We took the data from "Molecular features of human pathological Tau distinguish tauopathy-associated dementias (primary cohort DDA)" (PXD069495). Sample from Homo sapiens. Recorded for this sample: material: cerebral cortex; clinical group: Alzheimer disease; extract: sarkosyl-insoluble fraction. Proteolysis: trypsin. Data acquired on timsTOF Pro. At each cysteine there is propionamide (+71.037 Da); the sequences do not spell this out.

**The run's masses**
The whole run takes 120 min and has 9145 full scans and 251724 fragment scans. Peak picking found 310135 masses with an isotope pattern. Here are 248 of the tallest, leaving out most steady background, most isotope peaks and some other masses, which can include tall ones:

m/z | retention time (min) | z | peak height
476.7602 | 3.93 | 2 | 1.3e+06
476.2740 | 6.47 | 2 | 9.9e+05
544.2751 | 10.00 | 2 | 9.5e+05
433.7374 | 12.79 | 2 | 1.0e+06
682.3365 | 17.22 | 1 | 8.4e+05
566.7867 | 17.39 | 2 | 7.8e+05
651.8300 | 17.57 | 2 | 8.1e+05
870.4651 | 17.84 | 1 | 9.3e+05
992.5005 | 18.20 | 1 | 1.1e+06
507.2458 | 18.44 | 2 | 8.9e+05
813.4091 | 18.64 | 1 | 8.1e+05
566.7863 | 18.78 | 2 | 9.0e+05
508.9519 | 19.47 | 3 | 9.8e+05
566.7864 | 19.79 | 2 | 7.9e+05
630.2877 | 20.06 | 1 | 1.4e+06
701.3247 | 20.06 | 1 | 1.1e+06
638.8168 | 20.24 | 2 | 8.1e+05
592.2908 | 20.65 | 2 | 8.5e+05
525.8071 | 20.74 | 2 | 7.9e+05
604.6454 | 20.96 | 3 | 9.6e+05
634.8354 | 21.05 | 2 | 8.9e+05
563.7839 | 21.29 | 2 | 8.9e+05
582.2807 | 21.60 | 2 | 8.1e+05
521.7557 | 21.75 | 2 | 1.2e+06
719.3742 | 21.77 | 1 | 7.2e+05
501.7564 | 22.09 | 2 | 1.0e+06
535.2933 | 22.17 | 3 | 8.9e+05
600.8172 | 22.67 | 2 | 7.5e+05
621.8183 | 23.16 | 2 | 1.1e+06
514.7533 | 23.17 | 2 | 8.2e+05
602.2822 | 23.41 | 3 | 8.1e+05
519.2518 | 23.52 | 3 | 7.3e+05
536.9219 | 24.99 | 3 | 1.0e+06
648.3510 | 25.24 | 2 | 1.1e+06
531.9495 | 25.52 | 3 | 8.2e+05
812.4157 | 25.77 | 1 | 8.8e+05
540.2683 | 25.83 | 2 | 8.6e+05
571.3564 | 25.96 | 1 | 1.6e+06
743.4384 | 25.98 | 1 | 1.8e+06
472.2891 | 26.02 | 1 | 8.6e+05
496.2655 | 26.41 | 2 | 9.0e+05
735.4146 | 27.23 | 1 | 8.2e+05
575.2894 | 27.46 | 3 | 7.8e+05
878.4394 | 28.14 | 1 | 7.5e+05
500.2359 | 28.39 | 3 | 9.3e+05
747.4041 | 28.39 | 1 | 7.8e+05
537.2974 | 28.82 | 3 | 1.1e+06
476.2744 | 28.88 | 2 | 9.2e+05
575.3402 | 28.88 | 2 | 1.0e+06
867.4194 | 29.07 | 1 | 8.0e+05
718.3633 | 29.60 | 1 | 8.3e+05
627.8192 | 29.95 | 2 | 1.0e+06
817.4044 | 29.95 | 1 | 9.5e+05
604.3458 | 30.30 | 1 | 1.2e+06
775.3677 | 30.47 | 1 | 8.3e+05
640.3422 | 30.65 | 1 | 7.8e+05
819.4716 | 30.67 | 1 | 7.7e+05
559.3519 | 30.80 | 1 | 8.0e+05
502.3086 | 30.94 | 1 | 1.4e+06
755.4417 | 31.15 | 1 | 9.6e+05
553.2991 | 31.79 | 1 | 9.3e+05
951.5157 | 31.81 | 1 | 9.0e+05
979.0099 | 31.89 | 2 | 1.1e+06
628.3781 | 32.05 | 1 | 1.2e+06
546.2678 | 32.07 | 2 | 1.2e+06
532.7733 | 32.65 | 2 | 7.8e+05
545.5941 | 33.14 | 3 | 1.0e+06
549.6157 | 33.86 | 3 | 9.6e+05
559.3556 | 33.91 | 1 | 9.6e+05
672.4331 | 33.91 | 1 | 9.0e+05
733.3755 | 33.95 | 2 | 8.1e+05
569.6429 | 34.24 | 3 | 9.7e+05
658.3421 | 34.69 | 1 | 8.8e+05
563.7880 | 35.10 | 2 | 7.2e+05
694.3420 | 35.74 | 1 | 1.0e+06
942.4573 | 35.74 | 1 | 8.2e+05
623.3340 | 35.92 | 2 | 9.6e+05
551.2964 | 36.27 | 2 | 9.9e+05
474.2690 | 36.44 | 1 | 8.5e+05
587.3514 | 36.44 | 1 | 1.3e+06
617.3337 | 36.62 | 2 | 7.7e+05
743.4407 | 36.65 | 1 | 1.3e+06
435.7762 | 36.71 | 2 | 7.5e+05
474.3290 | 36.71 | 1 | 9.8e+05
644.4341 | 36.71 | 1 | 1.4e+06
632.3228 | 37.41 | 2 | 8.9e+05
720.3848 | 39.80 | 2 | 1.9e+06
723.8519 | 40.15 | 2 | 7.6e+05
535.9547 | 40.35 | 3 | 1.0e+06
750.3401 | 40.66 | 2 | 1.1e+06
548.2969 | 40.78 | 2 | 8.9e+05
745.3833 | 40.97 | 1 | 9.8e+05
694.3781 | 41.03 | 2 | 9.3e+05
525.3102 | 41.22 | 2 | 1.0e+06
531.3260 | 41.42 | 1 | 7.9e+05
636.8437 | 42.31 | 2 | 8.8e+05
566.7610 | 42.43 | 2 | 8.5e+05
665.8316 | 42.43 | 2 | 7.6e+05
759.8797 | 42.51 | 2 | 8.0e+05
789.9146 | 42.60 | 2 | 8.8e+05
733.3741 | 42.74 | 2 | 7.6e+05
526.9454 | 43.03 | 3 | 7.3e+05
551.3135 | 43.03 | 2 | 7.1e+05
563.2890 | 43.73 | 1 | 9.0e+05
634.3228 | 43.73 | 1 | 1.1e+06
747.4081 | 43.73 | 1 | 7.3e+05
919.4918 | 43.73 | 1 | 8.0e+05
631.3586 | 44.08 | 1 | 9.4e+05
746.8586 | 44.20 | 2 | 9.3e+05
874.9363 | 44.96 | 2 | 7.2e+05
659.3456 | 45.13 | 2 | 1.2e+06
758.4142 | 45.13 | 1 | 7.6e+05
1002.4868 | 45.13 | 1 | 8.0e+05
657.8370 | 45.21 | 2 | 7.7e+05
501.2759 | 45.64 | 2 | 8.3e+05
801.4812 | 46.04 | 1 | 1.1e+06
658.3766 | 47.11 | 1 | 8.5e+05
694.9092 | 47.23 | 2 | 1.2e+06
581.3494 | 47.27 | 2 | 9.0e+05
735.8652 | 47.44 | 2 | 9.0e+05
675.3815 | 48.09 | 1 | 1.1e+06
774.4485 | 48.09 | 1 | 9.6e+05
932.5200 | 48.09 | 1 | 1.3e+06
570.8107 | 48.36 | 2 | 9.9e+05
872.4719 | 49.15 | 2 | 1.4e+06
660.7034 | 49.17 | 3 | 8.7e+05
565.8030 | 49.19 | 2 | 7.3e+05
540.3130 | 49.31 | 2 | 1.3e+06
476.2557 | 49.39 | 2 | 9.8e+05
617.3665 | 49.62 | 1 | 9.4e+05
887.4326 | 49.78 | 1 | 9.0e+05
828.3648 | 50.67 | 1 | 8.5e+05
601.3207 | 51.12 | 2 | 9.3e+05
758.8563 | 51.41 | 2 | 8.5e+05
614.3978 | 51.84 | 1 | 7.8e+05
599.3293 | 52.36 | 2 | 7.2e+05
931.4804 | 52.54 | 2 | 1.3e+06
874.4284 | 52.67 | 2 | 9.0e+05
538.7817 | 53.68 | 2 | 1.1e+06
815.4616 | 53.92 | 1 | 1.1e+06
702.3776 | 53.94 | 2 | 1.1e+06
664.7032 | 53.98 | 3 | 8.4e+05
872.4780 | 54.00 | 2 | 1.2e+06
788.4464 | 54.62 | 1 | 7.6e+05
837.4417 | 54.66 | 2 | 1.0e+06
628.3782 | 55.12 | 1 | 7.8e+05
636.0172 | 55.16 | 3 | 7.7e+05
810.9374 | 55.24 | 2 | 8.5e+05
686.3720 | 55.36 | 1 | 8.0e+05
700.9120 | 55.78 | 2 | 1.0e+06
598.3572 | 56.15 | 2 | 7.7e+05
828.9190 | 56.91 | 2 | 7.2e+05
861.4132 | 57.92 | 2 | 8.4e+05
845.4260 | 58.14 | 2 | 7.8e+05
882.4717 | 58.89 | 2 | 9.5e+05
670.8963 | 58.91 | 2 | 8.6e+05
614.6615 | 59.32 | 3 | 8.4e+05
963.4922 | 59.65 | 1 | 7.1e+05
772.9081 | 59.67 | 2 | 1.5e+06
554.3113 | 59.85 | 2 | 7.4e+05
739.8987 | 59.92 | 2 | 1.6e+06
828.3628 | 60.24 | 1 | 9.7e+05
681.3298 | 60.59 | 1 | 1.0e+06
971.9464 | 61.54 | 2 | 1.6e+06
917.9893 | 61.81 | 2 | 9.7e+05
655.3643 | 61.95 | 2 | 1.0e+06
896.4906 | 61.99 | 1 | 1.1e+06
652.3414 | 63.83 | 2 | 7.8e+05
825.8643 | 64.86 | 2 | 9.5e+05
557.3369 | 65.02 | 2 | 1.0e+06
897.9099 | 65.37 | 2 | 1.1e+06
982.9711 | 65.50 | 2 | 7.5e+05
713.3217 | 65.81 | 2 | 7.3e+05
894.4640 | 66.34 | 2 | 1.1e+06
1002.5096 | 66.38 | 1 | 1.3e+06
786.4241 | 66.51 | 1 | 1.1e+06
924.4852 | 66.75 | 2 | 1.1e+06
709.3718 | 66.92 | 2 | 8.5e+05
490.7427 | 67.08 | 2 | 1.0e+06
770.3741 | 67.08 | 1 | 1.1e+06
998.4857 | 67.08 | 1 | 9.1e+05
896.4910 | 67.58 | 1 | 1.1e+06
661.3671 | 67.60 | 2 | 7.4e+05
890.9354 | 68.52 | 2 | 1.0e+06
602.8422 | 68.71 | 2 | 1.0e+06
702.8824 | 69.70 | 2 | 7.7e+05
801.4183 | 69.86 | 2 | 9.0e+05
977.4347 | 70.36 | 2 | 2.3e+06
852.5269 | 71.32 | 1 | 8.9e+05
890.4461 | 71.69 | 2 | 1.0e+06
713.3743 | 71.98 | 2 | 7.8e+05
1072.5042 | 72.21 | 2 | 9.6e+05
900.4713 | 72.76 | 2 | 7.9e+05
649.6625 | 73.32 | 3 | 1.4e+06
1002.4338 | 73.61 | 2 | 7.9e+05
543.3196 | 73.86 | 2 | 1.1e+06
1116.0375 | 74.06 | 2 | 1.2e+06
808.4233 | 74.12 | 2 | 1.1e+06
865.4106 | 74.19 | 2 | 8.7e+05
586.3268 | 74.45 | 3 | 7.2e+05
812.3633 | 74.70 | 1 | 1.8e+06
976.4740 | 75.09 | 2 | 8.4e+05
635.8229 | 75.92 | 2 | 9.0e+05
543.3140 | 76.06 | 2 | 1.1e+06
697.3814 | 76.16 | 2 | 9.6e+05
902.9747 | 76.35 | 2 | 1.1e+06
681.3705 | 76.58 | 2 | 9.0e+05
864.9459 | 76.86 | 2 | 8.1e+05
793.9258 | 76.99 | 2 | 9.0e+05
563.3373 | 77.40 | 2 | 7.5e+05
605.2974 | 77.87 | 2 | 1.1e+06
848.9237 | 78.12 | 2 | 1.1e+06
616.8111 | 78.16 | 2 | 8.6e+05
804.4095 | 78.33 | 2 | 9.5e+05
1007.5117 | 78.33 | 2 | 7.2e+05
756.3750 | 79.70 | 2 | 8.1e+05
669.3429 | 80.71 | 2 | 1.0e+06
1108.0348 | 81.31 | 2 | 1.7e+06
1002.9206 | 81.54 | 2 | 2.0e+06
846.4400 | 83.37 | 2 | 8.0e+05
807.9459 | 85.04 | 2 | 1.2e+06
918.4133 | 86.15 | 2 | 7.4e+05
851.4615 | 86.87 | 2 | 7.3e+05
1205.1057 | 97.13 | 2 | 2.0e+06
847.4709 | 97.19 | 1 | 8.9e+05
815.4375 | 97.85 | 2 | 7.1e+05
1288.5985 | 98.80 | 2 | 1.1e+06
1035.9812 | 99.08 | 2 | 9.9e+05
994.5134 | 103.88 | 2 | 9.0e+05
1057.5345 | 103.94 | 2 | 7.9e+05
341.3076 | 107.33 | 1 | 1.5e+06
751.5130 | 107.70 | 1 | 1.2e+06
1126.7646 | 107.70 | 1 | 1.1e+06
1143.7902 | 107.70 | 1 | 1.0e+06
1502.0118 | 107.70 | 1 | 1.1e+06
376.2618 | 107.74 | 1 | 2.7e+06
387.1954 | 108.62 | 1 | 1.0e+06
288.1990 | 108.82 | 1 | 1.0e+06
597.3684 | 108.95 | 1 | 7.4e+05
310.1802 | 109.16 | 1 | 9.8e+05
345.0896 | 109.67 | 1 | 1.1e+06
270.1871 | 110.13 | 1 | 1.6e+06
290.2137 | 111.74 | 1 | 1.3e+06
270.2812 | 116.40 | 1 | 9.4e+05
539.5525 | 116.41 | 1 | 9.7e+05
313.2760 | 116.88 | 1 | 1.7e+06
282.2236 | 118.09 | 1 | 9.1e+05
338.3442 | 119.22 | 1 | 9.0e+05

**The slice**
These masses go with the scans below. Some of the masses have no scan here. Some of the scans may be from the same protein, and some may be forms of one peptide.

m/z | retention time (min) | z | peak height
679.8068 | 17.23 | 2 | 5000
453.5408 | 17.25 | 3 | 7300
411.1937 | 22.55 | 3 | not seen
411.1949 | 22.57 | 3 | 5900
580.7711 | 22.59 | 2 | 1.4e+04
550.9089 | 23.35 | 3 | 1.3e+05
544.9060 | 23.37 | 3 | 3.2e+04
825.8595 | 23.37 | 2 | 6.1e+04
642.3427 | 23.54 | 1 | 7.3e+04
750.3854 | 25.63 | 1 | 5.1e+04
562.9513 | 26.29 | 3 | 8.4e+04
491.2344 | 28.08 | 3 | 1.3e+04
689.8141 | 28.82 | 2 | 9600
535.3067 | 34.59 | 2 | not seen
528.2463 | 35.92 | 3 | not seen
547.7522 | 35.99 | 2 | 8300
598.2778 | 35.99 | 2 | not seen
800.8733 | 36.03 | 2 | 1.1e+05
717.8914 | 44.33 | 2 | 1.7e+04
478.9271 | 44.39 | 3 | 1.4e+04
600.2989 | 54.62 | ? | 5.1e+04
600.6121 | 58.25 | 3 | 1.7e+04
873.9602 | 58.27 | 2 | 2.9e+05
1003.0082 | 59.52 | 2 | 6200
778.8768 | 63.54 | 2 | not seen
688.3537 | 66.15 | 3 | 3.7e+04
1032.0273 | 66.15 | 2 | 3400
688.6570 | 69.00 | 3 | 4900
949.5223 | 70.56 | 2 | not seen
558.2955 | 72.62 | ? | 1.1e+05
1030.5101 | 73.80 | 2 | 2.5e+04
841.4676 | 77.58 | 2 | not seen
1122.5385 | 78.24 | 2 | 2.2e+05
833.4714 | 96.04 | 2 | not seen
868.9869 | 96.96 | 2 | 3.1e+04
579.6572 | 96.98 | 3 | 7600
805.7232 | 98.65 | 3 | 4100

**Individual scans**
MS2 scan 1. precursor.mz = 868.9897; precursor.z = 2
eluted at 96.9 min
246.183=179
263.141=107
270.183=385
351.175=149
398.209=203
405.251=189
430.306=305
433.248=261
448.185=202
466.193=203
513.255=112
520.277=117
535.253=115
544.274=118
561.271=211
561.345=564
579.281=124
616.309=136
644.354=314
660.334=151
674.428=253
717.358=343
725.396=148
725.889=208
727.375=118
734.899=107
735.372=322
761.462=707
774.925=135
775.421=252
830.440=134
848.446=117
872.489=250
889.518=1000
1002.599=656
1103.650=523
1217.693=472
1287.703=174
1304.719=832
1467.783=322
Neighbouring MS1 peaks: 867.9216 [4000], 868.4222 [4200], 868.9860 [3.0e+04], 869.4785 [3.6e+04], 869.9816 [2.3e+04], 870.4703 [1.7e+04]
Candidate: AVVYSNTIQSIMAIVK
Posterior probability: 0.99
Source protein: Guanine nucleotide-binding protein G(i) subunit alpha-2 (GNAI2, P04899)
Identified fragments: y8 (889.52), y12 (1304.72), y7 (761.46), y9 (1002.60), y5 (561.35), y10 (1103.65), y11 (1217.69), b3 (270.18), b7-H2O (717.36), b7 (735.37), y13 (1467.78), y12-NH3++ (644.35), y4 (430.31), b4 (433.25), y6 (674.43), y14-NH3++ (775.42), y8-NH3 (872.49), y13-NH3++ (725.89), internal-YSNT (466.19), a4 (405.25), y2 (246.18), y12-NH3 (1287.70), y13-H2O++ (725.40), b6-H2O (616.31), y14-H2O++ (774.93), b8-H2O (830.44), b8 (848.45), b5 (520.28), internal-VY (263.14)

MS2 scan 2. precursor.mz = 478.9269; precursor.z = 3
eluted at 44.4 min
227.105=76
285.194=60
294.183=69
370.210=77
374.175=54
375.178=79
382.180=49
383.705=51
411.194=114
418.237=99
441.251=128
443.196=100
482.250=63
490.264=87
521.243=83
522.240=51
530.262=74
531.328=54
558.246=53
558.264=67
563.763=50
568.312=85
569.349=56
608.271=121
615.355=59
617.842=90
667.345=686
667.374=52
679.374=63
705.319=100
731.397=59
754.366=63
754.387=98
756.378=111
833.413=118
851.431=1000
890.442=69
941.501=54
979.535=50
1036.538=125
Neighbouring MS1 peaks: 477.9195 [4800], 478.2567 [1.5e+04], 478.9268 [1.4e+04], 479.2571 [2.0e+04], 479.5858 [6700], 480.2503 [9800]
Candidate: AEVVGKPSPEFFK
Posterior probability: 0.99
Source protein: Phospholysine phosphohistidine inorganic pyrophosphate phosphatase (LHPP, Q9H008)
Identified fragments: y7 (851.43), y5 (667.35), y3 (441.25), y9 (1036.54), y7-H2O (833.41), y6 (754.39), y11++ (617.84), y8++ (490.26), y10++ (568.31), internal-PEFF (521.24), internal-GKPS (370.21), internal-PE (227.11), y2 (294.18), internal-VGK (285.19), internal-PEF (374.18), y8 (979.54)

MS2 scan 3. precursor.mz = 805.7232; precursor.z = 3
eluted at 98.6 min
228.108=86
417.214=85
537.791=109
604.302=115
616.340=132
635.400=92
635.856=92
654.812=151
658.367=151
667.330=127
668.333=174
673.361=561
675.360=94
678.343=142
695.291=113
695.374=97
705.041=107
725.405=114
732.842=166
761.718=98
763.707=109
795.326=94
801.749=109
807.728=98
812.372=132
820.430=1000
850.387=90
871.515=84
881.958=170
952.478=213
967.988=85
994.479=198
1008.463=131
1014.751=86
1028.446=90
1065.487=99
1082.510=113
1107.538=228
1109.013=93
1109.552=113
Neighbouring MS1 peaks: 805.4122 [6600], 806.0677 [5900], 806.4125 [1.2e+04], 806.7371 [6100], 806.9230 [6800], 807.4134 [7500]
Candidate: LADELHMPSLPEMMFGDNVLR
Posterior probability: 0.90
Source protein: TIP41-like protein (TIPRL, O75663)
Identified fragments: y7 (820.43), y6 (673.36), b10 (1107.54), b9 (994.48), b13++ (732.84), y11++ (654.81), y5 (616.34), b12++ (667.33), y9 (1082.51), y9-NH3 (1065.49)

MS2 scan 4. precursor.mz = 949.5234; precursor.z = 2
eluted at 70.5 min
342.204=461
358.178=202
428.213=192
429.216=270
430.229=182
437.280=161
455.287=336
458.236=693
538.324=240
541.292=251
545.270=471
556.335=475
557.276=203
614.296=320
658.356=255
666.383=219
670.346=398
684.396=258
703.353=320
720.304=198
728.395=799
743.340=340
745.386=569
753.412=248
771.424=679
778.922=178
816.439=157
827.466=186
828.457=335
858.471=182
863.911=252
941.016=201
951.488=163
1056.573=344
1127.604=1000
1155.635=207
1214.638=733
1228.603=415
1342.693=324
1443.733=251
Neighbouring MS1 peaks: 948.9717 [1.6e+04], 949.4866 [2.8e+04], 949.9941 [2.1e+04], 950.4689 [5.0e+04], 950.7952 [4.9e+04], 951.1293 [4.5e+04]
Candidate: DGKPLFLGDPNVELLDR
Posterior probability: 0.40
Alternative assignments: LEQSTIVKERGTVYFK 0.10; something unlisted 0.50
Source protein: Hemicentin-1 (HMCN1, Q96RW7), if the peptide is right
Identified fragments (first sequence): b8 (828.46), b6 (658.36), y7 (858.47)

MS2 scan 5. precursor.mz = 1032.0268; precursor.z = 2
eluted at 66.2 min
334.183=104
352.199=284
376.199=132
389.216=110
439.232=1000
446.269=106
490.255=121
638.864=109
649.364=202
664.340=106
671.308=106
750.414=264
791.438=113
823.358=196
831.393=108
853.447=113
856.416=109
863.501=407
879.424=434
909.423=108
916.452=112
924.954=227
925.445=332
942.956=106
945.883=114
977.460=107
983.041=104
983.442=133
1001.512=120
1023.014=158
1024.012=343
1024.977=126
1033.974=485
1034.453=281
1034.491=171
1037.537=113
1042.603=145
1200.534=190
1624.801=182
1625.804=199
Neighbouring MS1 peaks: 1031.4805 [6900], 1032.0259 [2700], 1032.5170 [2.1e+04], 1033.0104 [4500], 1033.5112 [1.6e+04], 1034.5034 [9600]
Candidate: ITHSPLTICFPEYTGANK
Posterior probability: 0.99
Source protein: Guanine nucleotide-binding protein G(i) subunit alpha-2 (GNAI2, P04899)
Identified fragments: b4 (439.23), y8 (879.42), b8 (863.50), b3 (352.20), b7 (750.41), y16++ (924.95), b6 (649.36), y14 iso1 (1625.80), y10 (1200.53), y14 (1624.80), precursor-H2O++ (1023.01), y5 (490.26), b9 (1037.54), y16-NH3++ (916.45), y4 (389.22), y15++ (856.42), b3-H2O (334.18)

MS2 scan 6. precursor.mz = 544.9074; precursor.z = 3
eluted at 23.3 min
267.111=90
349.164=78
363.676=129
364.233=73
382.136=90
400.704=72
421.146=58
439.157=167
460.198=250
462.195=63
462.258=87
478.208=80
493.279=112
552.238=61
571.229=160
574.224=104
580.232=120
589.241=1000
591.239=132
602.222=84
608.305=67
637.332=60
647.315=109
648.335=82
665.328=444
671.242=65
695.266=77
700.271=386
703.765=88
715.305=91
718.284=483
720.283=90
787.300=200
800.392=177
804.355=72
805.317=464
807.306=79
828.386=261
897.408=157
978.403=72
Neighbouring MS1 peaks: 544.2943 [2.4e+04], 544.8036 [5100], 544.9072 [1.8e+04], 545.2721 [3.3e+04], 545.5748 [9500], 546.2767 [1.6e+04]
Candidate: IIHEDGYSEE(-h2o)ECR
Posterior probability: 0.70
Alternative assignments: IIHEDGYSEEE(-h2o)CR 0.15
Source protein: Guanine nucleotide-binding protein G(i) subunit alpha-2 (GNAI2, P04899)
Identified fragments (first sequence): y4 (589.24), y5 (718.28), y6 (805.32), b6 (665.33), y5-H2O (700.27), b7 (828.39), y3-H2O (460.20), y6-H2O (787.30), a7 (800.39), internal-HEDG (439.16), y4-H2O (571.23), b8-H2O (897.41), b4 (493.28), b6-H2O (647.32), internal-HE (267.11), internal-HED (382.14), y11++ (703.77), y3 (478.21), y2 (349.16), y11-NH3++ (695.27), b3 (364.23), b5 (608.31), a6 (637.33)

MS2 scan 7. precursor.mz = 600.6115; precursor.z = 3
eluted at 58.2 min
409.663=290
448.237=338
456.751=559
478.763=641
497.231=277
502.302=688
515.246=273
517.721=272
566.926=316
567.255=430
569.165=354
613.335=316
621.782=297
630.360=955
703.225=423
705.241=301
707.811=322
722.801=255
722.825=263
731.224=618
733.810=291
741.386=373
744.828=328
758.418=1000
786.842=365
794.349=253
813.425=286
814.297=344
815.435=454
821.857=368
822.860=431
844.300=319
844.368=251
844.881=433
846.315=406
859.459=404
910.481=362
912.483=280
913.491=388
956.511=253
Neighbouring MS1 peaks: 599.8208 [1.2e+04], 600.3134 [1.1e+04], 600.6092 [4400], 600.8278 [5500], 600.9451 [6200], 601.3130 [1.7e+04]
Candidate: IAQSDYIPTQQDVLR plus an iron(III) ion in place of three protons (+52.911 Da), site not determined
Posterior probability: 0.40
Alternative assignments: something unlisted 0.60
Source protein: Guanine nucleotide-binding protein G(i) subunit alpha-2 (GNAI2, P04899), if the peptide is right
Identified fragments: y6 (758.42), y5 (630.36), y4 (502.30), y8++ (478.76), b6 (731.22), a6 (703.23), y7 (859.46), y6-NH3 (741.39), b7 (844.30), y5-NH3 (613.34), y8 (956.51)

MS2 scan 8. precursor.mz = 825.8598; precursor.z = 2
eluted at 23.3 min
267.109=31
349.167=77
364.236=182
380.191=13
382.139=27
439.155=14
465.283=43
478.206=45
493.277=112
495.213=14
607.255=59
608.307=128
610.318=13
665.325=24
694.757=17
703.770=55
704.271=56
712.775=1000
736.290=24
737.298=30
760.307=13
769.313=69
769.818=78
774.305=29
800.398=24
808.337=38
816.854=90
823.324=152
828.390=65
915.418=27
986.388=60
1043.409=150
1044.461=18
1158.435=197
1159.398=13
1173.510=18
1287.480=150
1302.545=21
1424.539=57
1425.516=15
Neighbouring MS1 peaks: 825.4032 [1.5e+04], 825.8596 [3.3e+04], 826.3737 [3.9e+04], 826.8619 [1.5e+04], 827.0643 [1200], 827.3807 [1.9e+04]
Candidate: IIHEDGYSEEECR
Posterior probability: 0.99
Source protein: Guanine nucleotide-binding protein G(i) subunit alpha-2 (GNAI2, P04899)
Identified fragments: y11++ (712.78), y9 (1158.44), b3 (364.24), y6 (823.32), y8 (1043.41), y10 (1287.48), b5 (608.31), b4 (493.28), precursor-H2O++ (816.85), y12++ iso1 (769.82), y2 (349.17), y12++ (769.31), b7 (828.39), y7 (986.39), y4 (607.26), y11 (1424.54), y11-H2O++ iso1 (704.27), y11-H2O++ (703.77), y3 (478.21), a4 (465.28), internal-HE (267.11), internal-HED (382.14), b8 (915.42), a7 (800.40), b6 (665.33), y5 (736.29), b11 (1302.55), b10 (1173.51), b9 (1044.46), internal-HEDG (439.16), internal-IHE (380.19), y12-H2O++ (760.31)

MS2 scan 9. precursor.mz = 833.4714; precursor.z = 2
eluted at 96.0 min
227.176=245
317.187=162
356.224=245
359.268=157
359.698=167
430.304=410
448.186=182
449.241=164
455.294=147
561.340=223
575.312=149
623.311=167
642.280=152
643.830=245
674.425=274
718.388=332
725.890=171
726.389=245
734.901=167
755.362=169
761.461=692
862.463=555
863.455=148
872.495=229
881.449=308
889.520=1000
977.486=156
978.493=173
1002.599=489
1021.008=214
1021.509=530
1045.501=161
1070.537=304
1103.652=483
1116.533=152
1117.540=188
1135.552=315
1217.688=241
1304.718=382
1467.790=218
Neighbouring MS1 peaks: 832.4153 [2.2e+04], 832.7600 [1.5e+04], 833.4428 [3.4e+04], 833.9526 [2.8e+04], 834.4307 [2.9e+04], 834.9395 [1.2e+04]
Against scan 1, this peptide measures about 71.04 Da lighter. Shared peaks include that scan's y6, y7, y8, y9, y10, y11, y12 and y13. Moved by the same mass: scan 1's b5 to 449.24 (b4 here).
Candidate: VVYSNTIQSIMAIVK
Posterior probability: 0.99
Source protein: Guanine nucleotide-binding protein G(i) subunit alpha-2 (GNAI2, P04899)
Identified fragments: y8 (889.52), y7 (761.46), y9 (1002.60), y10 (1103.65), y4 (430.30), y12 (1304.72), y6 (674.43), y13-NH3++ iso1 (726.39), y11 (1217.69), y8-NH3 (872.50), y5 (561.34), y13 (1467.79), y13-NH3++ (725.89), b4 (449.24), y3 (359.27)

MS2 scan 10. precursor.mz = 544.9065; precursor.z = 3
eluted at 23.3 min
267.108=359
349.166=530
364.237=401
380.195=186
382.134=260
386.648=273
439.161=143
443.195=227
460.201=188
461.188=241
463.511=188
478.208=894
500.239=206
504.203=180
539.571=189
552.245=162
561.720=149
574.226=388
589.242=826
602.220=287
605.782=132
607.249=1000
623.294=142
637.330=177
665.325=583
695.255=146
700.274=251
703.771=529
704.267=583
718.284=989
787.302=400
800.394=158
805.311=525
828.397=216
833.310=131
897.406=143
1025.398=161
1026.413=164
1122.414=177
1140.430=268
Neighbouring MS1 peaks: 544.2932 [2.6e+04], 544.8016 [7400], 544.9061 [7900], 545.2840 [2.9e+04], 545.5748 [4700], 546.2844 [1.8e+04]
Compared with scan 8, the neutral mass is about 18.01 Da lighter. Shared peaks include scan 8's b3, b6, b7, y2, y3 and y4. Shifted by that mass, divided by the ion's charge: that scan's y5 to 718.28, y6 to 805.31, y8 to 1025.40, y9 to 1140.43, y11++ to 703.77.
Candidate: IIHEDGYSE(-h2o)EECR
Posterior probability: 0.80
Alternative assignments: IIHEDGYSEE(-h2o)ECR 0.10; something unlisted 0.10
Source protein: Guanine nucleotide-binding protein G(i) subunit alpha-2 (GNAI2, P04899)
Identified fragments (first sequence): y4 (607.25), y5 (718.28), y3 (478.21), y4-H2O (589.24), y11++ iso1 (704.27), b6 (665.33), y2 (349.17), y11++ (703.77), y6 (805.31), b3 (364.24), y6-H2O (787.30), internal-HE (267.11), y9 (1140.43), internal-HED (382.13), y5-H2O (700.27), y3-NH3 (461.19), b7 (828.40), y3-H2O (460.20), internal-IHE (380.20), y8-H2O++ (504.20), a6 (637.33), y9-H2O (1122.41), y8 (1025.40), a7 (800.39), y9-H2O++ (561.72), y11-NH3++ (695.26), internal-HEDG (439.16), b8-H2O (897.41)

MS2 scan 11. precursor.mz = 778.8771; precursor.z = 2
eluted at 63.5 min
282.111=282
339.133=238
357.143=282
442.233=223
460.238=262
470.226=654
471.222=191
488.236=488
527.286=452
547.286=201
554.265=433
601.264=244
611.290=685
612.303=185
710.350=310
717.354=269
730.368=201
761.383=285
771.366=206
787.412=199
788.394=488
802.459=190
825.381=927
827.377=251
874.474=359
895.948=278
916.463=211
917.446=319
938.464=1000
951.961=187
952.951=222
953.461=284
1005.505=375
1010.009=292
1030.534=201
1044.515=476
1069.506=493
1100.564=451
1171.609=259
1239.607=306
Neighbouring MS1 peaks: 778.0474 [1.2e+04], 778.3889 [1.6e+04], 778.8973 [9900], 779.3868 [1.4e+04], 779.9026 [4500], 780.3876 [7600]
Candidate: ETSGLMLDVGPYM(ox)K
Posterior probability: 0.99
Source protein: Phospholysine phosphohistidine inorganic pyrophosphate phosphatase (LHPP, Q9H008)
Identified fragments: y8 (938.46), y7 (825.38), y5 (611.29), b5-H2O (470.23), y9 (1069.51), b5 (488.24), y4 (554.27), y9-CH4SO (1005.51), y6 (710.35), y11 (1239.61), y7-CH4SO (761.38), b4-H2O (357.14), a5 (460.24), b6-H2O (601.26), y5-CH4SO (547.29)

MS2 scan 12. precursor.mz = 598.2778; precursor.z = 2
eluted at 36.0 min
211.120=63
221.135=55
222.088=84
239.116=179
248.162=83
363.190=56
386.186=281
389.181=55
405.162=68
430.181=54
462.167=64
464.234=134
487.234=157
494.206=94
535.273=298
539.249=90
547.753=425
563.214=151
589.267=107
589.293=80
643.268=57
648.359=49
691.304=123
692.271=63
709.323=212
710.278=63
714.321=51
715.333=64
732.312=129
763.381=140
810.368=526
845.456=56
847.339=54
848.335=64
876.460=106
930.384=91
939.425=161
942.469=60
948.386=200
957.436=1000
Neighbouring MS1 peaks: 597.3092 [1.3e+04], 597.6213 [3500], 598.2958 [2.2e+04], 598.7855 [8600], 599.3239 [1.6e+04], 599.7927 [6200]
Candidate: THFTCATDTK
Posterior probability: 0.99
Source protein: Guanine nucleotide-binding protein G(i) subunit alpha-2 (GNAI2, P04899) (or a close relative)
Identified fragments: y8 (957.44), y7 (810.37), y9++ (547.75), y5 (535.27), b3 (386.19), y6 (709.32), b8 (948.39), b2 (239.12), y8-H2O (939.43), b4 (487.23), y4 (464.23), b6 (732.31), y6-H2O (691.30), precursor-H2O++ (589.27), internal-FTCA (494.21), b8-H2O (930.38), y2 (248.16), internal-CATD (462.17), a2 (211.12), b5-H2O (643.27), y3 (363.19)

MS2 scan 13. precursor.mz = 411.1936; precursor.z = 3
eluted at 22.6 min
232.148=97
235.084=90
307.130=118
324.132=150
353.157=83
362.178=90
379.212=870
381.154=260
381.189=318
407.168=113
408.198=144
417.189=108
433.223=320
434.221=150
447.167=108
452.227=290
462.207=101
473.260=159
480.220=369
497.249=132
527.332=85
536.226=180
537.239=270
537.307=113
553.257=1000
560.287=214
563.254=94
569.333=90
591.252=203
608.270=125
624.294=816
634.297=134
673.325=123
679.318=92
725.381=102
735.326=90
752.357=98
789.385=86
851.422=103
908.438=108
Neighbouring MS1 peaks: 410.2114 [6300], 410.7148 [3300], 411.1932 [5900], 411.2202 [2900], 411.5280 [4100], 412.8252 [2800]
Candidate: ADHGVQACFGR
Posterior probability: 0.99
Source protein: Guanine nucleotide-binding protein G(i) subunit alpha-2 (GNAI2, P04899)
Identified fragments: y4 (553.26), y3 (379.21), y5 (624.29), b5 (480.22), a5 (452.23), b4 (381.15), b6-NH3 (591.25), y4-NH3 (536.23), b3 (324.13), b6 (608.27), y8 (908.44), y7 (851.42), b5-H2O (462.21), y6 (752.36), b7 (679.32), y3-NH3 (362.18), y6-NH3 (735.33), a4 (353.16)

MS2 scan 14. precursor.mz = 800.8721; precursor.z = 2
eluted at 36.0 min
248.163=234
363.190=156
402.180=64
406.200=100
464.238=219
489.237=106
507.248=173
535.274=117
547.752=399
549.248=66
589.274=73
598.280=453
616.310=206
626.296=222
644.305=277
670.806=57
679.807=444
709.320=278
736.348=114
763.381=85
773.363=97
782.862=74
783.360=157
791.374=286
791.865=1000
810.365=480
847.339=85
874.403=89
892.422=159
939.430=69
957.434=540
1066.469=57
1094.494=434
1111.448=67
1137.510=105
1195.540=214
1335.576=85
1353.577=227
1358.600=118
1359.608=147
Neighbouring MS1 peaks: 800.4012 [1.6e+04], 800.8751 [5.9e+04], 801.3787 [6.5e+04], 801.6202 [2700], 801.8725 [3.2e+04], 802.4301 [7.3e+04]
Relative to scan 12, this peptide measures about 405.19 Da heavier. Shared peaks include scan 12's y2, y3, y4, y5, y6, y7, y8 and y9++. Shifted by that mass: that scan's b2 to 644.31 (b5 here), b3 to 791.37 (b6 here), b4 to 892.42 (b7 here), b6 to 1137.51 (b9 here), b8 to 1353.58 (b11 here).
Candidate: EIYTHFTCATDTK
Posterior probability: 0.99
Source protein: Guanine nucleotide-binding protein G(i) subunit alpha-2 (GNAI2, P04899) (or a close relative)
Identified fragments: precursor-H2O++ (791.87), y8 (957.43), y7 (810.37), y10++ (598.28), y11++ (679.81), y9 (1094.49), y9++ (547.75), b6 (791.37), y6 (709.32), b5 (644.31), y2 (248.16), b11 (1353.58), b5-H2O (626.30), y4 (464.24), y10 (1195.54), a5 (616.31), b4 (507.25), b7 (892.42), y3 (363.19), y11 iso1 (1359.61), y11 (1358.60), y5 (535.27), y12++ (736.35), b4-H2O (489.24), b9 (1137.51), b3 (406.20), b6-H2O (773.36), b7-H2O (874.40), a6 (763.38), b11-H2O (1335.58), y10-H2O++ (589.27), y8-H2O (939.43), internal-YTHF (549.25), internal-YTH (402.18), b8 (1066.47), y11-H2O++ (670.81)

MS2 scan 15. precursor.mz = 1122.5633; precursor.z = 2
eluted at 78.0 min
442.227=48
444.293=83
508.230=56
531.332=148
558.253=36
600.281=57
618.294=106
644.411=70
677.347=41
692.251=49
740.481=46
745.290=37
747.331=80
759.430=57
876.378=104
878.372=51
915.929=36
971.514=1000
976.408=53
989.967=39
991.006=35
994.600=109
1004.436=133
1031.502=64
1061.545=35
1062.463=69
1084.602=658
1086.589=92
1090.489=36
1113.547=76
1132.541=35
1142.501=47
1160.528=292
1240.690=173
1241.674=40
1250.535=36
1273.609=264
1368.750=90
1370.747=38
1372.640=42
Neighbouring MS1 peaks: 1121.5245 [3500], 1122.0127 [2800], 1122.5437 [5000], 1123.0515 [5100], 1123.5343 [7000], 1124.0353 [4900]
Candidate: ALSCTAEEQGVLPDDLSGVIR
Posterior probability: 0.99
Source protein: Guanine nucleotide-binding protein G(i) subunit alpha-2 (GNAI2, P04899)
Identified fragments: y9 (971.51), y10 (1084.60), b11 (1160.53), b12 (1273.61), y12 (1240.69), b9 (1004.44), b6 (618.29), b8 (876.38), y13 (1368.75), y4 (444.29), b7 (747.33), y6 (644.41), b6-H2O (600.28), y7 (759.43)

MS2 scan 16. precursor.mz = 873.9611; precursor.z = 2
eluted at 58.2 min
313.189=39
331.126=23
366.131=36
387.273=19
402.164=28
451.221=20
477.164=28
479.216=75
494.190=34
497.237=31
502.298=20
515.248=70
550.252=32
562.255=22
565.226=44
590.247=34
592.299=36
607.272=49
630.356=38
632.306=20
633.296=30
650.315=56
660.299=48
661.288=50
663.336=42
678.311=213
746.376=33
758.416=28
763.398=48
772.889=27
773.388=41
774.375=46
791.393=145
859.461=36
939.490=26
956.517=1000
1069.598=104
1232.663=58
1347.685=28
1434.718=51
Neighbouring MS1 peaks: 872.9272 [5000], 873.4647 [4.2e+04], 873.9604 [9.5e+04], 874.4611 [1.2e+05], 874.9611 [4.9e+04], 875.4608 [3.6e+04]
Candidate: IAQSDYIPTQQDVLR
Posterior probability: 0.99
Source protein: Guanine nucleotide-binding protein G(i) subunit alpha-2 (GNAI2, P04899)
Identified fragments: y8 (956.52), b6 (678.31), b7 (791.39), y9 (1069.60), internal-SDYI (479.22), b5 (515.25), y10 (1232.66), a6 (650.32), y12 (1434.72), b6-NH3 (661.29), b6-H2O (660.30), a7 (763.40), b7-NH3 (774.38), b7-H2O (773.39), b3 (313.19), y5 (630.36), y7 (859.46), internal-SDY (366.13), internal-QSDY (494.19), b5-H2O (497.24), internal-AQSD (402.16), y11 (1347.69), y6 (758.42), y13-H2O++ (772.89), y8-NH3 (939.49), internal-QSD (331.13), y4 (502.30), y3 (387.27)

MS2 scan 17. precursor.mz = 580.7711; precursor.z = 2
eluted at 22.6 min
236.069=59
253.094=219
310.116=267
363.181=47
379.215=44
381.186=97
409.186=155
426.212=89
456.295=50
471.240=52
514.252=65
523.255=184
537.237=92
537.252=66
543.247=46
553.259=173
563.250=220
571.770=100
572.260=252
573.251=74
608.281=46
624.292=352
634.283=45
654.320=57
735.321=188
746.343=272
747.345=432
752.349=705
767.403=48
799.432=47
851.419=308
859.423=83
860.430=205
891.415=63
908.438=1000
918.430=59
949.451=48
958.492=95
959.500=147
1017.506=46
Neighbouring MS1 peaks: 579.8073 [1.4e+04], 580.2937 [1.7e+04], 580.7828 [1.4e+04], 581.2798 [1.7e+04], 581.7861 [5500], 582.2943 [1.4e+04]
Relative to scan 13, the neutral mass is about 71.03 Da lighter. The peaks in common include that scan's y3, y4, y5, y6, y7 and y8. Moved by the same mass: that scan's b3 to 253.09 (b2 here), b4 to 310.12 (b3 here), b5 to 409.19 (b4 here), b6 to 537.24 (b5 here), b7 to 608.28 (b6 here).
Candidate: DHGVQACFGR
Posterior probability: 0.99
Source protein: Guanine nucleotide-binding protein G(i) subunit alpha-2 (GNAI2, P04899)
Identified fragments: y8 (908.44), y6 (752.35), y5 (624.29), y7 (851.42), b3 (310.12), precursor-NH3++ (572.26), b2 (253.09), y6-NH3 (735.32), y9++ (523.26), y4 (553.26), b4 (409.19), precursor-H2O++ (571.77), a4 (381.19), b5 (537.24), y7++ (426.21), y8-NH3 (891.42), b6 (608.28), y3 (379.22)

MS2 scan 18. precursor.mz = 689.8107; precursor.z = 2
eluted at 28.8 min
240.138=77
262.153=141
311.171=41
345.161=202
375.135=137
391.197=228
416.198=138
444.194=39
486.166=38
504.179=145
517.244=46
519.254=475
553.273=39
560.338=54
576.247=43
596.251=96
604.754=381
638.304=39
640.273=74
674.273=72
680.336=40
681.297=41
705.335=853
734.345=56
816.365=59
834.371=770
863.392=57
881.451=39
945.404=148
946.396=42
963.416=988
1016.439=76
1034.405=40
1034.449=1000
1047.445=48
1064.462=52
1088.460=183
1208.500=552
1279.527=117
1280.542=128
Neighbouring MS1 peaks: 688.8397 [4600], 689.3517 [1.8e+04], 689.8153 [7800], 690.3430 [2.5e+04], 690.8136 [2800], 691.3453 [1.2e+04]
Candidate: VACAEEWQESR
Posterior probability: 0.99
Source protein: TIP41-like protein (TIPRL, O75663)
Identified fragments: y8 (1034.45), y7 (963.42), y5 (705.34), y6 (834.37), y9 (1208.50), y4 (519.25), y9++ (604.75), y3 (391.20), b3 (345.16), y7-H2O (945.40), internal-CAEE (504.18), y2 (262.15), b4 (416.20), internal-CAE (375.14), y10 iso1 (1280.54), y10 (1279.53), y9-NH3++ (596.25), y8-H2O (1016.44), y10++ (640.27), b6 (674.27), y6-H2O (816.37), y7-NH3 (946.40), precursor-NH3++ (681.30)

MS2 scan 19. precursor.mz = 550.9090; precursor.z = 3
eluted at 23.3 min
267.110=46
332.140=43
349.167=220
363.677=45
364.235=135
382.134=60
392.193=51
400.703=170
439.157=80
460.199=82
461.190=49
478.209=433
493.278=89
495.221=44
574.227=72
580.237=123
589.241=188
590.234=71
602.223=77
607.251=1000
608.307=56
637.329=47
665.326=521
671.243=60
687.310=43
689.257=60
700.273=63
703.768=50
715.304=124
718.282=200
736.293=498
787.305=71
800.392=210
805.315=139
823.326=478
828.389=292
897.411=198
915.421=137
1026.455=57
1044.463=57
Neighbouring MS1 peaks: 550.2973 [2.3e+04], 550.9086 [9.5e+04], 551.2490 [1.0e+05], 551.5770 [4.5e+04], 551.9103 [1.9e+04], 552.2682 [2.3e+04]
The same neutral mass as scan 8, in a different charge state and at about the same time. Shared peaks include scan 8's b7, b8, b9, y2, y3, y4, y5 and y6.
Candidate: IIHEDGYSEEECR
Posterior probability: 0.99
Source protein: Guanine nucleotide-binding protein G(i) subunit alpha-2 (GNAI2, P04899)
Identified fragments: y4 (607.25), b6 (665.33), y5 (736.29), y6 (823.33), y3 (478.21), b7 (828.39), y2 (349.17), a7 (800.39), y5-H2O (718.28), b8-H2O (897.41), y4-H2O (589.24), y6-H2O (805.32), b8 (915.42), b3 (364.24), b4 (493.28), y3-H2O (460.20), internal-HEDG (439.16), internal-HED (382.13), b9-H2O (1026.46), b9 (1044.46), b5 (608.31), y11-H2O++ (703.77), a6 (637.33), internal-HE (267.11), internal-IHED (495.22), y2-NH3 (332.14)

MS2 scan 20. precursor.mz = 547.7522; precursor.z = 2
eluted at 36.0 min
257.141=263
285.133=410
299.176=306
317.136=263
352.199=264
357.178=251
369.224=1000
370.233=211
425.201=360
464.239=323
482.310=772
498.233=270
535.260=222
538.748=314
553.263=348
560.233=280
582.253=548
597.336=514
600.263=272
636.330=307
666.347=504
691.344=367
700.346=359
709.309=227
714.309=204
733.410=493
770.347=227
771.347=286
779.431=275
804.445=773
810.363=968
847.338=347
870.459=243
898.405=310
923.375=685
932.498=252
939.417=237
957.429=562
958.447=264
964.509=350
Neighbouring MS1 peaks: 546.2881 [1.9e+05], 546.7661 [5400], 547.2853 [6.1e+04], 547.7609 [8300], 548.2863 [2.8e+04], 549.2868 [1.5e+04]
Against scan 12, this peptide measures about 101.05 Da lighter. Recurring here: that scan's y4, y6, y7 and y8. Shifted by that mass: that scan's b3 to 285.13 (b2 here), b8 to 847.34 (b7 here).
Candidate: HFTCATDTK
Posterior probability: 0.99
Source protein: Guanine nucleotide-binding protein G(i) subunit alpha-2 (GNAI2, P04899) (or a close relative)
Identified fragments: y7 (810.36), y8 (957.43), b2 (285.13), b7 (847.34), y4 (464.24), precursor-H2O++ (538.75), b4 (560.23), a2 (257.14), y8-H2O (939.42), y6 (709.31), b6-H2O (714.31)

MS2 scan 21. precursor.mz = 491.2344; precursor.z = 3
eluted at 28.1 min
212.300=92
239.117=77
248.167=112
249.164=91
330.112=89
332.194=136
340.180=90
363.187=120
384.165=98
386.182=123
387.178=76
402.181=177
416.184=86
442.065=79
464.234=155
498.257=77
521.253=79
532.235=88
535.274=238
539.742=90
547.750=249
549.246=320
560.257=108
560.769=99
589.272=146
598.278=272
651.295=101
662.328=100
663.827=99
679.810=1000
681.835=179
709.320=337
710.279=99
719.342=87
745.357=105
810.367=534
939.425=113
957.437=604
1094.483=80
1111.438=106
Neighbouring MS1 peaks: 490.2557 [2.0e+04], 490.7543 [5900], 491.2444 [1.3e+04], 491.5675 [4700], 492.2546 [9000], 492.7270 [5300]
Relative to scan 14, this peptide measures about 129.05 Da lighter. The peaks in common include that scan's y5, y6, y7, y8, y9, y9++, y10++ and y11++. Moved by the same mass: that scan's b6 to 662.33 (b5 here).
Candidate: IYTHFTCATDTK
Posterior probability: 0.99
Source protein: Guanine nucleotide-binding protein G(i) subunit alpha-2 (GNAI2, P04899) (or a close relative)
Identified fragments: y11++ (679.81), y8 (957.44), y7 (810.37), y6 (709.32), internal-YTHF (549.25), y10++ (598.28), y9++ (547.75), y5 (535.27), internal-YTH (402.18), y4 (464.23), y10-H2O++ (589.27), internal-THF (386.18), y3 (363.19), y8-H2O (939.43), b6-H2O (745.36), b5 (662.33), internal-YTH-H2O (384.17), a2 (249.16), y9 (1094.48)

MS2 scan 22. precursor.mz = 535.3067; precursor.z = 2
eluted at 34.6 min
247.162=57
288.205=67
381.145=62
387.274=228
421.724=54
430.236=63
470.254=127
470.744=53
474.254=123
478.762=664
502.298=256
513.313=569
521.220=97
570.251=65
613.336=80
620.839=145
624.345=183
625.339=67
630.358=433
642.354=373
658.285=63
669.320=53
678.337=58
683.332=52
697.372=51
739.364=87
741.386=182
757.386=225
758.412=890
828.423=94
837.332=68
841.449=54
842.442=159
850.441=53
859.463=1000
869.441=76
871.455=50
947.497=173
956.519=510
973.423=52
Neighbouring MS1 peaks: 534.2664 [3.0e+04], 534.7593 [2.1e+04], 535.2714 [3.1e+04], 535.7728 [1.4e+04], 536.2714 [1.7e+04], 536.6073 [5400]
Relative to scan 16, the neutral mass is about 677.31 Da lighter. Recurring here: that scan's y3, y4, y5, y6, y7 and y8.
Candidate: IPTQQDVLR
Posterior probability: 0.80
Alternative assignments: LPTQQDVLR 0.20
Source protein: Guanine nucleotide-binding protein G(i) subunit alpha-2 (GNAI2, P04899) (or a close relative)
Identified fragments (first sequence): y7 (859.46), y6 (758.41), y8++ (478.76), y8 (956.52), y5 (630.36), y4 (502.30), y3 (387.27), y6-NH3 (741.39), y7-NH3 (842.44), y8-NH3++ (470.25), y5-NH3 (613.34), y2 (288.21), internal-PTQQD (570.25), y7++ (430.24), y7-NH3++ (421.72), y7-H2O (841.45), internal-PTQQDV (669.32), b6 (683.33)

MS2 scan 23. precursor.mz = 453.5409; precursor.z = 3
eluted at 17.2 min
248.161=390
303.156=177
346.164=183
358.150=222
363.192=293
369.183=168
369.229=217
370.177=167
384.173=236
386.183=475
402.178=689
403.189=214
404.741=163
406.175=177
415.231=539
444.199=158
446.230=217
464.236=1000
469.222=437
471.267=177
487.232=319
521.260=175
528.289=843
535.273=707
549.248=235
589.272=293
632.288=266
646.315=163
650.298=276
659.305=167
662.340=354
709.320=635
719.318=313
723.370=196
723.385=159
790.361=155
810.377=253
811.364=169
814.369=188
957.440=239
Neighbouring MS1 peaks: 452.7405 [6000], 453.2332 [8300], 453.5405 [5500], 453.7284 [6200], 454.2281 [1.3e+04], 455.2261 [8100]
Compared with scan 21, the neutral mass is about 113.08 Da lighter. Shared peaks include that scan's y3, y4, y5, y6, y7 and y8. Shifted by that mass: scan 21's b5 to 549.25 (b4 here).
Candidate: YTHFTCATDTK
Posterior probability: 0.99
Source protein: Guanine nucleotide-binding protein G(i) subunit alpha-2 (GNAI2, P04899) (or a close relative)
Identified fragments: y4 (464.24), y5 (535.27), b3 (402.18), y6 (709.32), internal-THF (386.18), y2 (248.16), internal-THFT (487.23), y3 (363.19), y10-H2O++ (589.27), b5 (650.30), b5-H2O (632.29), y7 (810.38), y8 (957.44), b3-H2O (384.17), b4 (549.25), y4-H2O (446.23), y3-NH3 (346.16)

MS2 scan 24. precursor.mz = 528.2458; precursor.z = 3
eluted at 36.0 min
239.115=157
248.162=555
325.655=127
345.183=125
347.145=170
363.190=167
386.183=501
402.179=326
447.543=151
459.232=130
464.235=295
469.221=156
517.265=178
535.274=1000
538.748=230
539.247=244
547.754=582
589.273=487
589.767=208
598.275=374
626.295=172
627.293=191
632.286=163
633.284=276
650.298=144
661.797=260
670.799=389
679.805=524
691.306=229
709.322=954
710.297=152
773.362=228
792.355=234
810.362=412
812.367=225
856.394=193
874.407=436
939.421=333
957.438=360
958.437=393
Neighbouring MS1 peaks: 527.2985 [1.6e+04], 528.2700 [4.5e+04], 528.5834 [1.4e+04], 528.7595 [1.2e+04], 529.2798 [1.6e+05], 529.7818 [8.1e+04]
Compared with scan 14, this peptide measures about 18.01 Da lighter. Recurring here: that scan's y4, y5, y6, y7, y8, y9++, y10++ and y11++. Shifted by that mass: scan 14's b5 to 626.30, b6 to 773.36, b7 to 874.41.
Candidate: (pyro)-EIYTHFTCATDTK
Posterior probability: 0.70
Alternative assignments: something unlisted 0.30
Source protein: Guanine nucleotide-binding protein G(i) subunit alpha-2 (GNAI2, P04899) (or a close relative), if the peptide is right
Identified fragments: y5 (535.27), y6 (709.32), y9++ (547.75), y2 (248.16), y11++ (679.81), internal-THF (386.18), y10-H2O++ (589.27), b7 (874.41), y7 (810.36), y8 iso1 (958.44), y11-H2O++ (670.80), y10++ (598.28), y8 (957.44), y8-H2O (939.42), internal-YTH (402.18), y4 (464.24), y9-NH3++ (539.25), y7-H2O (792.36), y9-H2O++ (538.75), y6-H2O (691.31), b6 (773.36), y10-NH3++ (589.77), b7-H2O (856.39), y5-H2O (517.27), b5 (626.30), y3 (363.19), internal-TH (239.12), y3-H2O (345.18)

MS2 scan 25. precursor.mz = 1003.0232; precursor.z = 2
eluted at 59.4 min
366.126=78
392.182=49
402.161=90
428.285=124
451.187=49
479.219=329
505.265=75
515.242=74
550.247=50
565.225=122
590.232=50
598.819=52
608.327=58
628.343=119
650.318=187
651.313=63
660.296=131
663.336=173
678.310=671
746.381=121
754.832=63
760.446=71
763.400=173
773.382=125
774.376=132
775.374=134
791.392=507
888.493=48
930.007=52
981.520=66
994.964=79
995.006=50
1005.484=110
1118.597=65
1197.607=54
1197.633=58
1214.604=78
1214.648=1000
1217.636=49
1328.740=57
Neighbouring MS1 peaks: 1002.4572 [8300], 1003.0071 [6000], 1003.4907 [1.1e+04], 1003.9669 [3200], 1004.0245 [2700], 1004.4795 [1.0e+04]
Candidate: IAQSDYIPTQQDVLR(cit)TR
Posterior probability: 0.30
Alternative assignments: IAQSDYIPTQQDVLRTR(cit) 0.05; something unlisted 0.65
Source protein: Guanine nucleotide-binding protein G(i) subunit alpha-2 (GNAI2, P04899), if the peptide is right
Identified fragments (first sequence): y10 (1214.65), b6 (678.31), b7 (791.39), a6 (650.32), a7 (763.40), b7-NH3 (774.38), b6-H2O (660.30), b7-H2O (773.38), internal-AQSD (402.16), b5 (515.24), y10-NH3 (1197.63), y10-H2O++ (598.82), internal-DYI (392.18), y7 (888.49)

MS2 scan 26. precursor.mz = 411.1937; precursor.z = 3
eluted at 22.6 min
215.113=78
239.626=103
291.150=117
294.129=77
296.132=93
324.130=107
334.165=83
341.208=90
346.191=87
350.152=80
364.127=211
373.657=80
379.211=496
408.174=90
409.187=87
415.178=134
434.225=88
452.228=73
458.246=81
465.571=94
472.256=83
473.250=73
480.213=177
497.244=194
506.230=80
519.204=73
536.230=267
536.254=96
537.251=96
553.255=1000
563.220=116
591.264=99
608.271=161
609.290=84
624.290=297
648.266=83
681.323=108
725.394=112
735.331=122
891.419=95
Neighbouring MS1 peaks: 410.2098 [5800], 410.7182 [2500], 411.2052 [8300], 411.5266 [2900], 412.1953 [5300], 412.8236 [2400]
Same precursor as scan 13 and at about the same time. Recurring here: that scan's b3, b5, b6, y3, y4 and y5.
Candidate: ADHGVQACFGR
Posterior probability: 0.99
Source protein: Guanine nucleotide-binding protein G(i) subunit alpha-2 (GNAI2, P04899)
Identified fragments: y4 (553.26), y3 (379.21), y5 (624.29), y4-NH3 (536.23), b5 (480.21), b6 (608.27), y6-NH3 (735.33), b3 (324.13), b6-NH3 (591.26), y8-NH3 (891.42), a3 (296.13), y2-NH3 (215.11)

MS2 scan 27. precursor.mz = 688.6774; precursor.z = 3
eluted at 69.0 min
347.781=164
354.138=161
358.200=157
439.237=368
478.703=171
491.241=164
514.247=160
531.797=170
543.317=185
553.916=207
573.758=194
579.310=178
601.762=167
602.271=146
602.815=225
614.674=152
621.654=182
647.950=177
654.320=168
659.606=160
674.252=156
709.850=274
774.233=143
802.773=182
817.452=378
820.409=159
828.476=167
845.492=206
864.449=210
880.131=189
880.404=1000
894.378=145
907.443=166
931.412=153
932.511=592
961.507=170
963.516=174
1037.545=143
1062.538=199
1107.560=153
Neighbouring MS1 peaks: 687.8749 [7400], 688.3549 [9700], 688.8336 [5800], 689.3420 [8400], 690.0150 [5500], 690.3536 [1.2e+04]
Compared with scan 5, the neutral mass is about 0.97 Da heavier. Recurring here: that scan's b4 and b9. Shifted by that mass: scan 5's y8 to 880.40.
Candidate: ITHSPLTICFPEYTGAN(deam)K
Posterior probability: 0.65
Alternative assignments: something unlisted 0.35
Source protein: Guanine nucleotide-binding protein G(i) subunit alpha-2 (GNAI2, P04899), if the peptide is right
Identified fragments: y8 (880.40), b4 (439.24), b8-H2O (845.49), y6 (654.32), y5 (491.24), y9++ (514.25), b9 (1037.55)

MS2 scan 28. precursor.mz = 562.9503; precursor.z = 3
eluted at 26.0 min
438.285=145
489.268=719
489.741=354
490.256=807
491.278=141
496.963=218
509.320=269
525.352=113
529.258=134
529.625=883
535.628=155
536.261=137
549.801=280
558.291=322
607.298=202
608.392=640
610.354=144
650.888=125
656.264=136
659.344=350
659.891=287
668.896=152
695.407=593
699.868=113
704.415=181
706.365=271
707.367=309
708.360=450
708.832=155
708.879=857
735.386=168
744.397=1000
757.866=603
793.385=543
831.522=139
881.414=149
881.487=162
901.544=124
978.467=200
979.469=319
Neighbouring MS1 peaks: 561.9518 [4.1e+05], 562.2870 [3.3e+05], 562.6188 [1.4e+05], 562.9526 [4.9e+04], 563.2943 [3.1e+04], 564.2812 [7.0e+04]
Candidate: unassigned

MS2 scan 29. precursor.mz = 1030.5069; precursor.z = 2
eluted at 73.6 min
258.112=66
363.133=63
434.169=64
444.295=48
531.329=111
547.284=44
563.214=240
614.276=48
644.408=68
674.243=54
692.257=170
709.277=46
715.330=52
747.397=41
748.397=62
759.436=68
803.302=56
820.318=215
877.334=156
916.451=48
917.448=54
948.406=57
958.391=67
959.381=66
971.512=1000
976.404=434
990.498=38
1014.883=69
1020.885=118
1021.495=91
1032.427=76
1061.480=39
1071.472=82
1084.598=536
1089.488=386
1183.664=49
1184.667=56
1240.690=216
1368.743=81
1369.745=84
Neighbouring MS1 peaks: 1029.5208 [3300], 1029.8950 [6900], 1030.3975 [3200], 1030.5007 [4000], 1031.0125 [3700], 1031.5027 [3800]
Relative to scan 15, the neutral mass is about 184.11 Da lighter. Recurring here: that scan's y4, y6, y7, y9, y10, y12 and y13. Shifted by that mass: scan 15's b6 to 434.17 (b4 here), b7 to 563.21 (b5 here), b8 to 692.26 (b6 here), b9 to 820.32 (b7 here), b11 to 976.40 (b9 here).
Candidate: SCTAEEQGVLPDDLSGVIR
Posterior probability: 0.99
Source protein: Guanine nucleotide-binding protein G(i) subunit alpha-2 (GNAI2, P04899)
Identified fragments: y9 (971.51), y10 (1084.60), b9 (976.40), b10 (1089.49), b5 (563.21), y12 (1240.69), b7 (820.32), b6 (692.26), b8 (877.33), y5 (531.33), precursor-H2O++ (1021.50), y13 iso1 (1369.75), b10-H2O (1071.47), y13 (1368.74), y6 (644.41), y7 (759.44), b9-H2O (958.39), b9-NH3 (959.38), b4 (434.17), b3 (363.13), a9 (948.41), y11 iso1 (1184.67), b6-H2O (674.24), y11 (1183.66), y4 (444.30)

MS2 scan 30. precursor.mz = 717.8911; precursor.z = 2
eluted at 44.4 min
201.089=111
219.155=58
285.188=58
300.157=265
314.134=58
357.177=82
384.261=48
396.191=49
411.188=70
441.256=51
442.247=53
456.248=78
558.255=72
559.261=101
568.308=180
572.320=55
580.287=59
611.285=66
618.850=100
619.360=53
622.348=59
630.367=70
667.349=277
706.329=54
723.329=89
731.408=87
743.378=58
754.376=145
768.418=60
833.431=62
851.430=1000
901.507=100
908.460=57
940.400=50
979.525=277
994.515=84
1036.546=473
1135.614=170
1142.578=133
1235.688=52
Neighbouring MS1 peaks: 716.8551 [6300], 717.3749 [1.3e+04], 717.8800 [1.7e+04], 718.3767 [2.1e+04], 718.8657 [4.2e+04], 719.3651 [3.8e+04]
Same neutral mass as scan 2, at another charge and at about the same time. Shared peaks include scan 2's y3, y5, y6, y7, y8, y9 and y10++.
Candidate: AEVVGKPSPEFFK
Posterior probability: 0.99
Source protein: Phospholysine phosphohistidine inorganic pyrophosphate phosphatase (LHPP, Q9H008)
Identified fragments: y7 (851.43), y9 (1036.55), y5 (667.35), y8 (979.53), b3 (300.16), y10++ (568.31), y10 (1135.61), y6 (754.38), b2 (201.09), b10 (994.52), b5 (456.25), internal-PSPEF (558.26), internal-PSPE (411.19), y7-H2O (833.43), b8 (768.42), internal-SPE (314.13), y3 (441.26), internal-VVGK (384.26)

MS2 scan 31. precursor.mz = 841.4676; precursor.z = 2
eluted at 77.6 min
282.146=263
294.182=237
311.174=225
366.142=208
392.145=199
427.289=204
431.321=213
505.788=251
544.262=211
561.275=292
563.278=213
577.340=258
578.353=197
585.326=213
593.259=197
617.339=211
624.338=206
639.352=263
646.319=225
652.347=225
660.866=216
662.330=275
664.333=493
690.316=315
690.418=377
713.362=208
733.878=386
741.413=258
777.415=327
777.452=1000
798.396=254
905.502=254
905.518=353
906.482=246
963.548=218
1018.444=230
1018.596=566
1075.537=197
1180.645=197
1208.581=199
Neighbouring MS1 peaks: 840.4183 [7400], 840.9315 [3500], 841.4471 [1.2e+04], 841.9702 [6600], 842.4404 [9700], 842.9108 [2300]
Against scan 9, the neutral mass is about 15.99 Da heavier. Moved by the same mass: scan 9's y5 to 577.34, y6 to 690.42, y7 to 777.45, y8 to 905.52, y9 to 1018.60.
Candidate: VVYSNTIQSIM(ox)AIVK
Posterior probability: 0.99
Source protein: Guanine nucleotide-binding protein G(i) subunit alpha-2 (GNAI2, P04899)
Identified fragments: y7 (777.45), y9 (1018.60), b6 (664.33), y13-NH3++ (733.88), y6 (690.42), y8 (905.52), b7 (777.42), y5 (577.34), b6-H2O (646.32), y12-NH3++ (652.35), y12++ (660.87), b5 (563.28), y11++ (617.34)

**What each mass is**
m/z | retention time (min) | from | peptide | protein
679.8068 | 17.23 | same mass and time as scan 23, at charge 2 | YTHFTCATDTK | GNAI2 (or a close relative)
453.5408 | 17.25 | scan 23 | YTHFTCATDTK | GNAI2 (or a close relative)
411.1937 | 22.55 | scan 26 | ADHGVQACFGR | GNAI2
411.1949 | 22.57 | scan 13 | ADHGVQACFGR | GNAI2
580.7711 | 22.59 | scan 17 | DHGVQACFGR | GNAI2
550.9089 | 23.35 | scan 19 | IIHEDGYSEEECR | GNAI2
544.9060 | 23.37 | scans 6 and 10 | IIHEDGYSE(-h2o)EECR (site uncertain) | GNAI2
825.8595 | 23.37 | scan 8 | IIHEDGYSEEECR | GNAI2
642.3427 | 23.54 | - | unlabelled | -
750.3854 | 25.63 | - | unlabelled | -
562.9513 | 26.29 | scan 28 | unlabelled | -
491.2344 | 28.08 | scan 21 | IYTHFTCATDTK | GNAI2 (or a close relative)
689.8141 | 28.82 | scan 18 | VACAEEWQESR | TIPRL
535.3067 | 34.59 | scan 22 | IPTQQDVLR (I or L uncertain) | GNAI2 (or a close relative)
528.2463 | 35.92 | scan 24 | (pyro)-EIYTHFTCATDTK (uncertain) | GNAI2 (or a close relative), if the peptide is right
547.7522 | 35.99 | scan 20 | HFTCATDTK | GNAI2 (or a close relative)
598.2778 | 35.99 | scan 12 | THFTCATDTK | GNAI2 (or a close relative)
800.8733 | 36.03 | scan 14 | EIYTHFTCATDTK | GNAI2 (or a close relative)
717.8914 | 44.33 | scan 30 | AEVVGKPSPEFFK | LHPP
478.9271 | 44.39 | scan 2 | AEVVGKPSPEFFK | LHPP
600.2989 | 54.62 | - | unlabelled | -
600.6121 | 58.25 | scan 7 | IAQSDYIPTQQDVLR plus an iron(III) ion in place of three protons (+52.911 Da), site not determined (only a guess) | GNAI2, if the peptide is right
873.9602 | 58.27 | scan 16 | IAQSDYIPTQQDVLR | GNAI2
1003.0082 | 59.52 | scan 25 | IAQSDYIPTQQDVLR(cit)TR (only a guess) | GNAI2, if the peptide is right
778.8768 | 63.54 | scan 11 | ETSGLMLDVGPYM(ox)K | LHPP
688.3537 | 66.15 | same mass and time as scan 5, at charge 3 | ITHSPLTICFPEYTGANK | GNAI2
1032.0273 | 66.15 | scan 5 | ITHSPLTICFPEYTGANK | GNAI2
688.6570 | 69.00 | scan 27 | ITHSPLTICFPEYTGAN(deam)K (uncertain) | GNAI2, if the peptide is right
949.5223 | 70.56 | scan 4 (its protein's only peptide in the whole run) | DGKPLFLGDPNVELLDR (only a guess) | HMCN1, if the peptide is right (rests on one peptide)
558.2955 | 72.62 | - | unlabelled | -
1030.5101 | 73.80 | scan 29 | SCTAEEQGVLPDDLSGVIR | GNAI2
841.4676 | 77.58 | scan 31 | VVYSNTIQSIM(ox)AIVK | GNAI2
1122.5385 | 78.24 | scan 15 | ALSCTAEEQGVLPDDLSGVIR | GNAI2
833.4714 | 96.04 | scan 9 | VVYSNTIQSIMAIVK | GNAI2
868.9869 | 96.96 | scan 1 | AVVYSNTIQSIMAIVK | GNAI2
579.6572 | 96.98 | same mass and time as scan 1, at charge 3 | AVVYSNTIQSIMAIVK | GNAI2
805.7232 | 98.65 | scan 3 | LADELHMPSLPEMMFGDNVLR | TIPRL

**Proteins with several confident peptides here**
- Scans 1, 5, 6, 8, 9, 10, 12, 13, 14, 15, 16, 17, 19, 20, 21, 22, 23, 26, 29 and 31: 15 peptides of Guanine nucleotide-binding protein G(i) subunit alpha-2 (GNAI2, P04899). These scans cover residues 55-67, 71-86, 109-129, 133-143, 163-177, 279-296 and 319-331 of its 355 residues. 6 of the peptides could also come from a close relative. Scans 7, 24, 25 and 27 may belong here too.
- Scans 2, 11 and 30: 2 peptides of Phospholysine phosphohistidine inorganic pyrophosphate phosphatase (LHPP, Q9H008). These scans cover residues 161-174 and 184-196 of its 270 residues.
- Scans 3 and 18: 2 peptides of TIP41-like protein (TIPRL, O75663). These scans cover residues 36-56 and 85-95 of its 272 residues.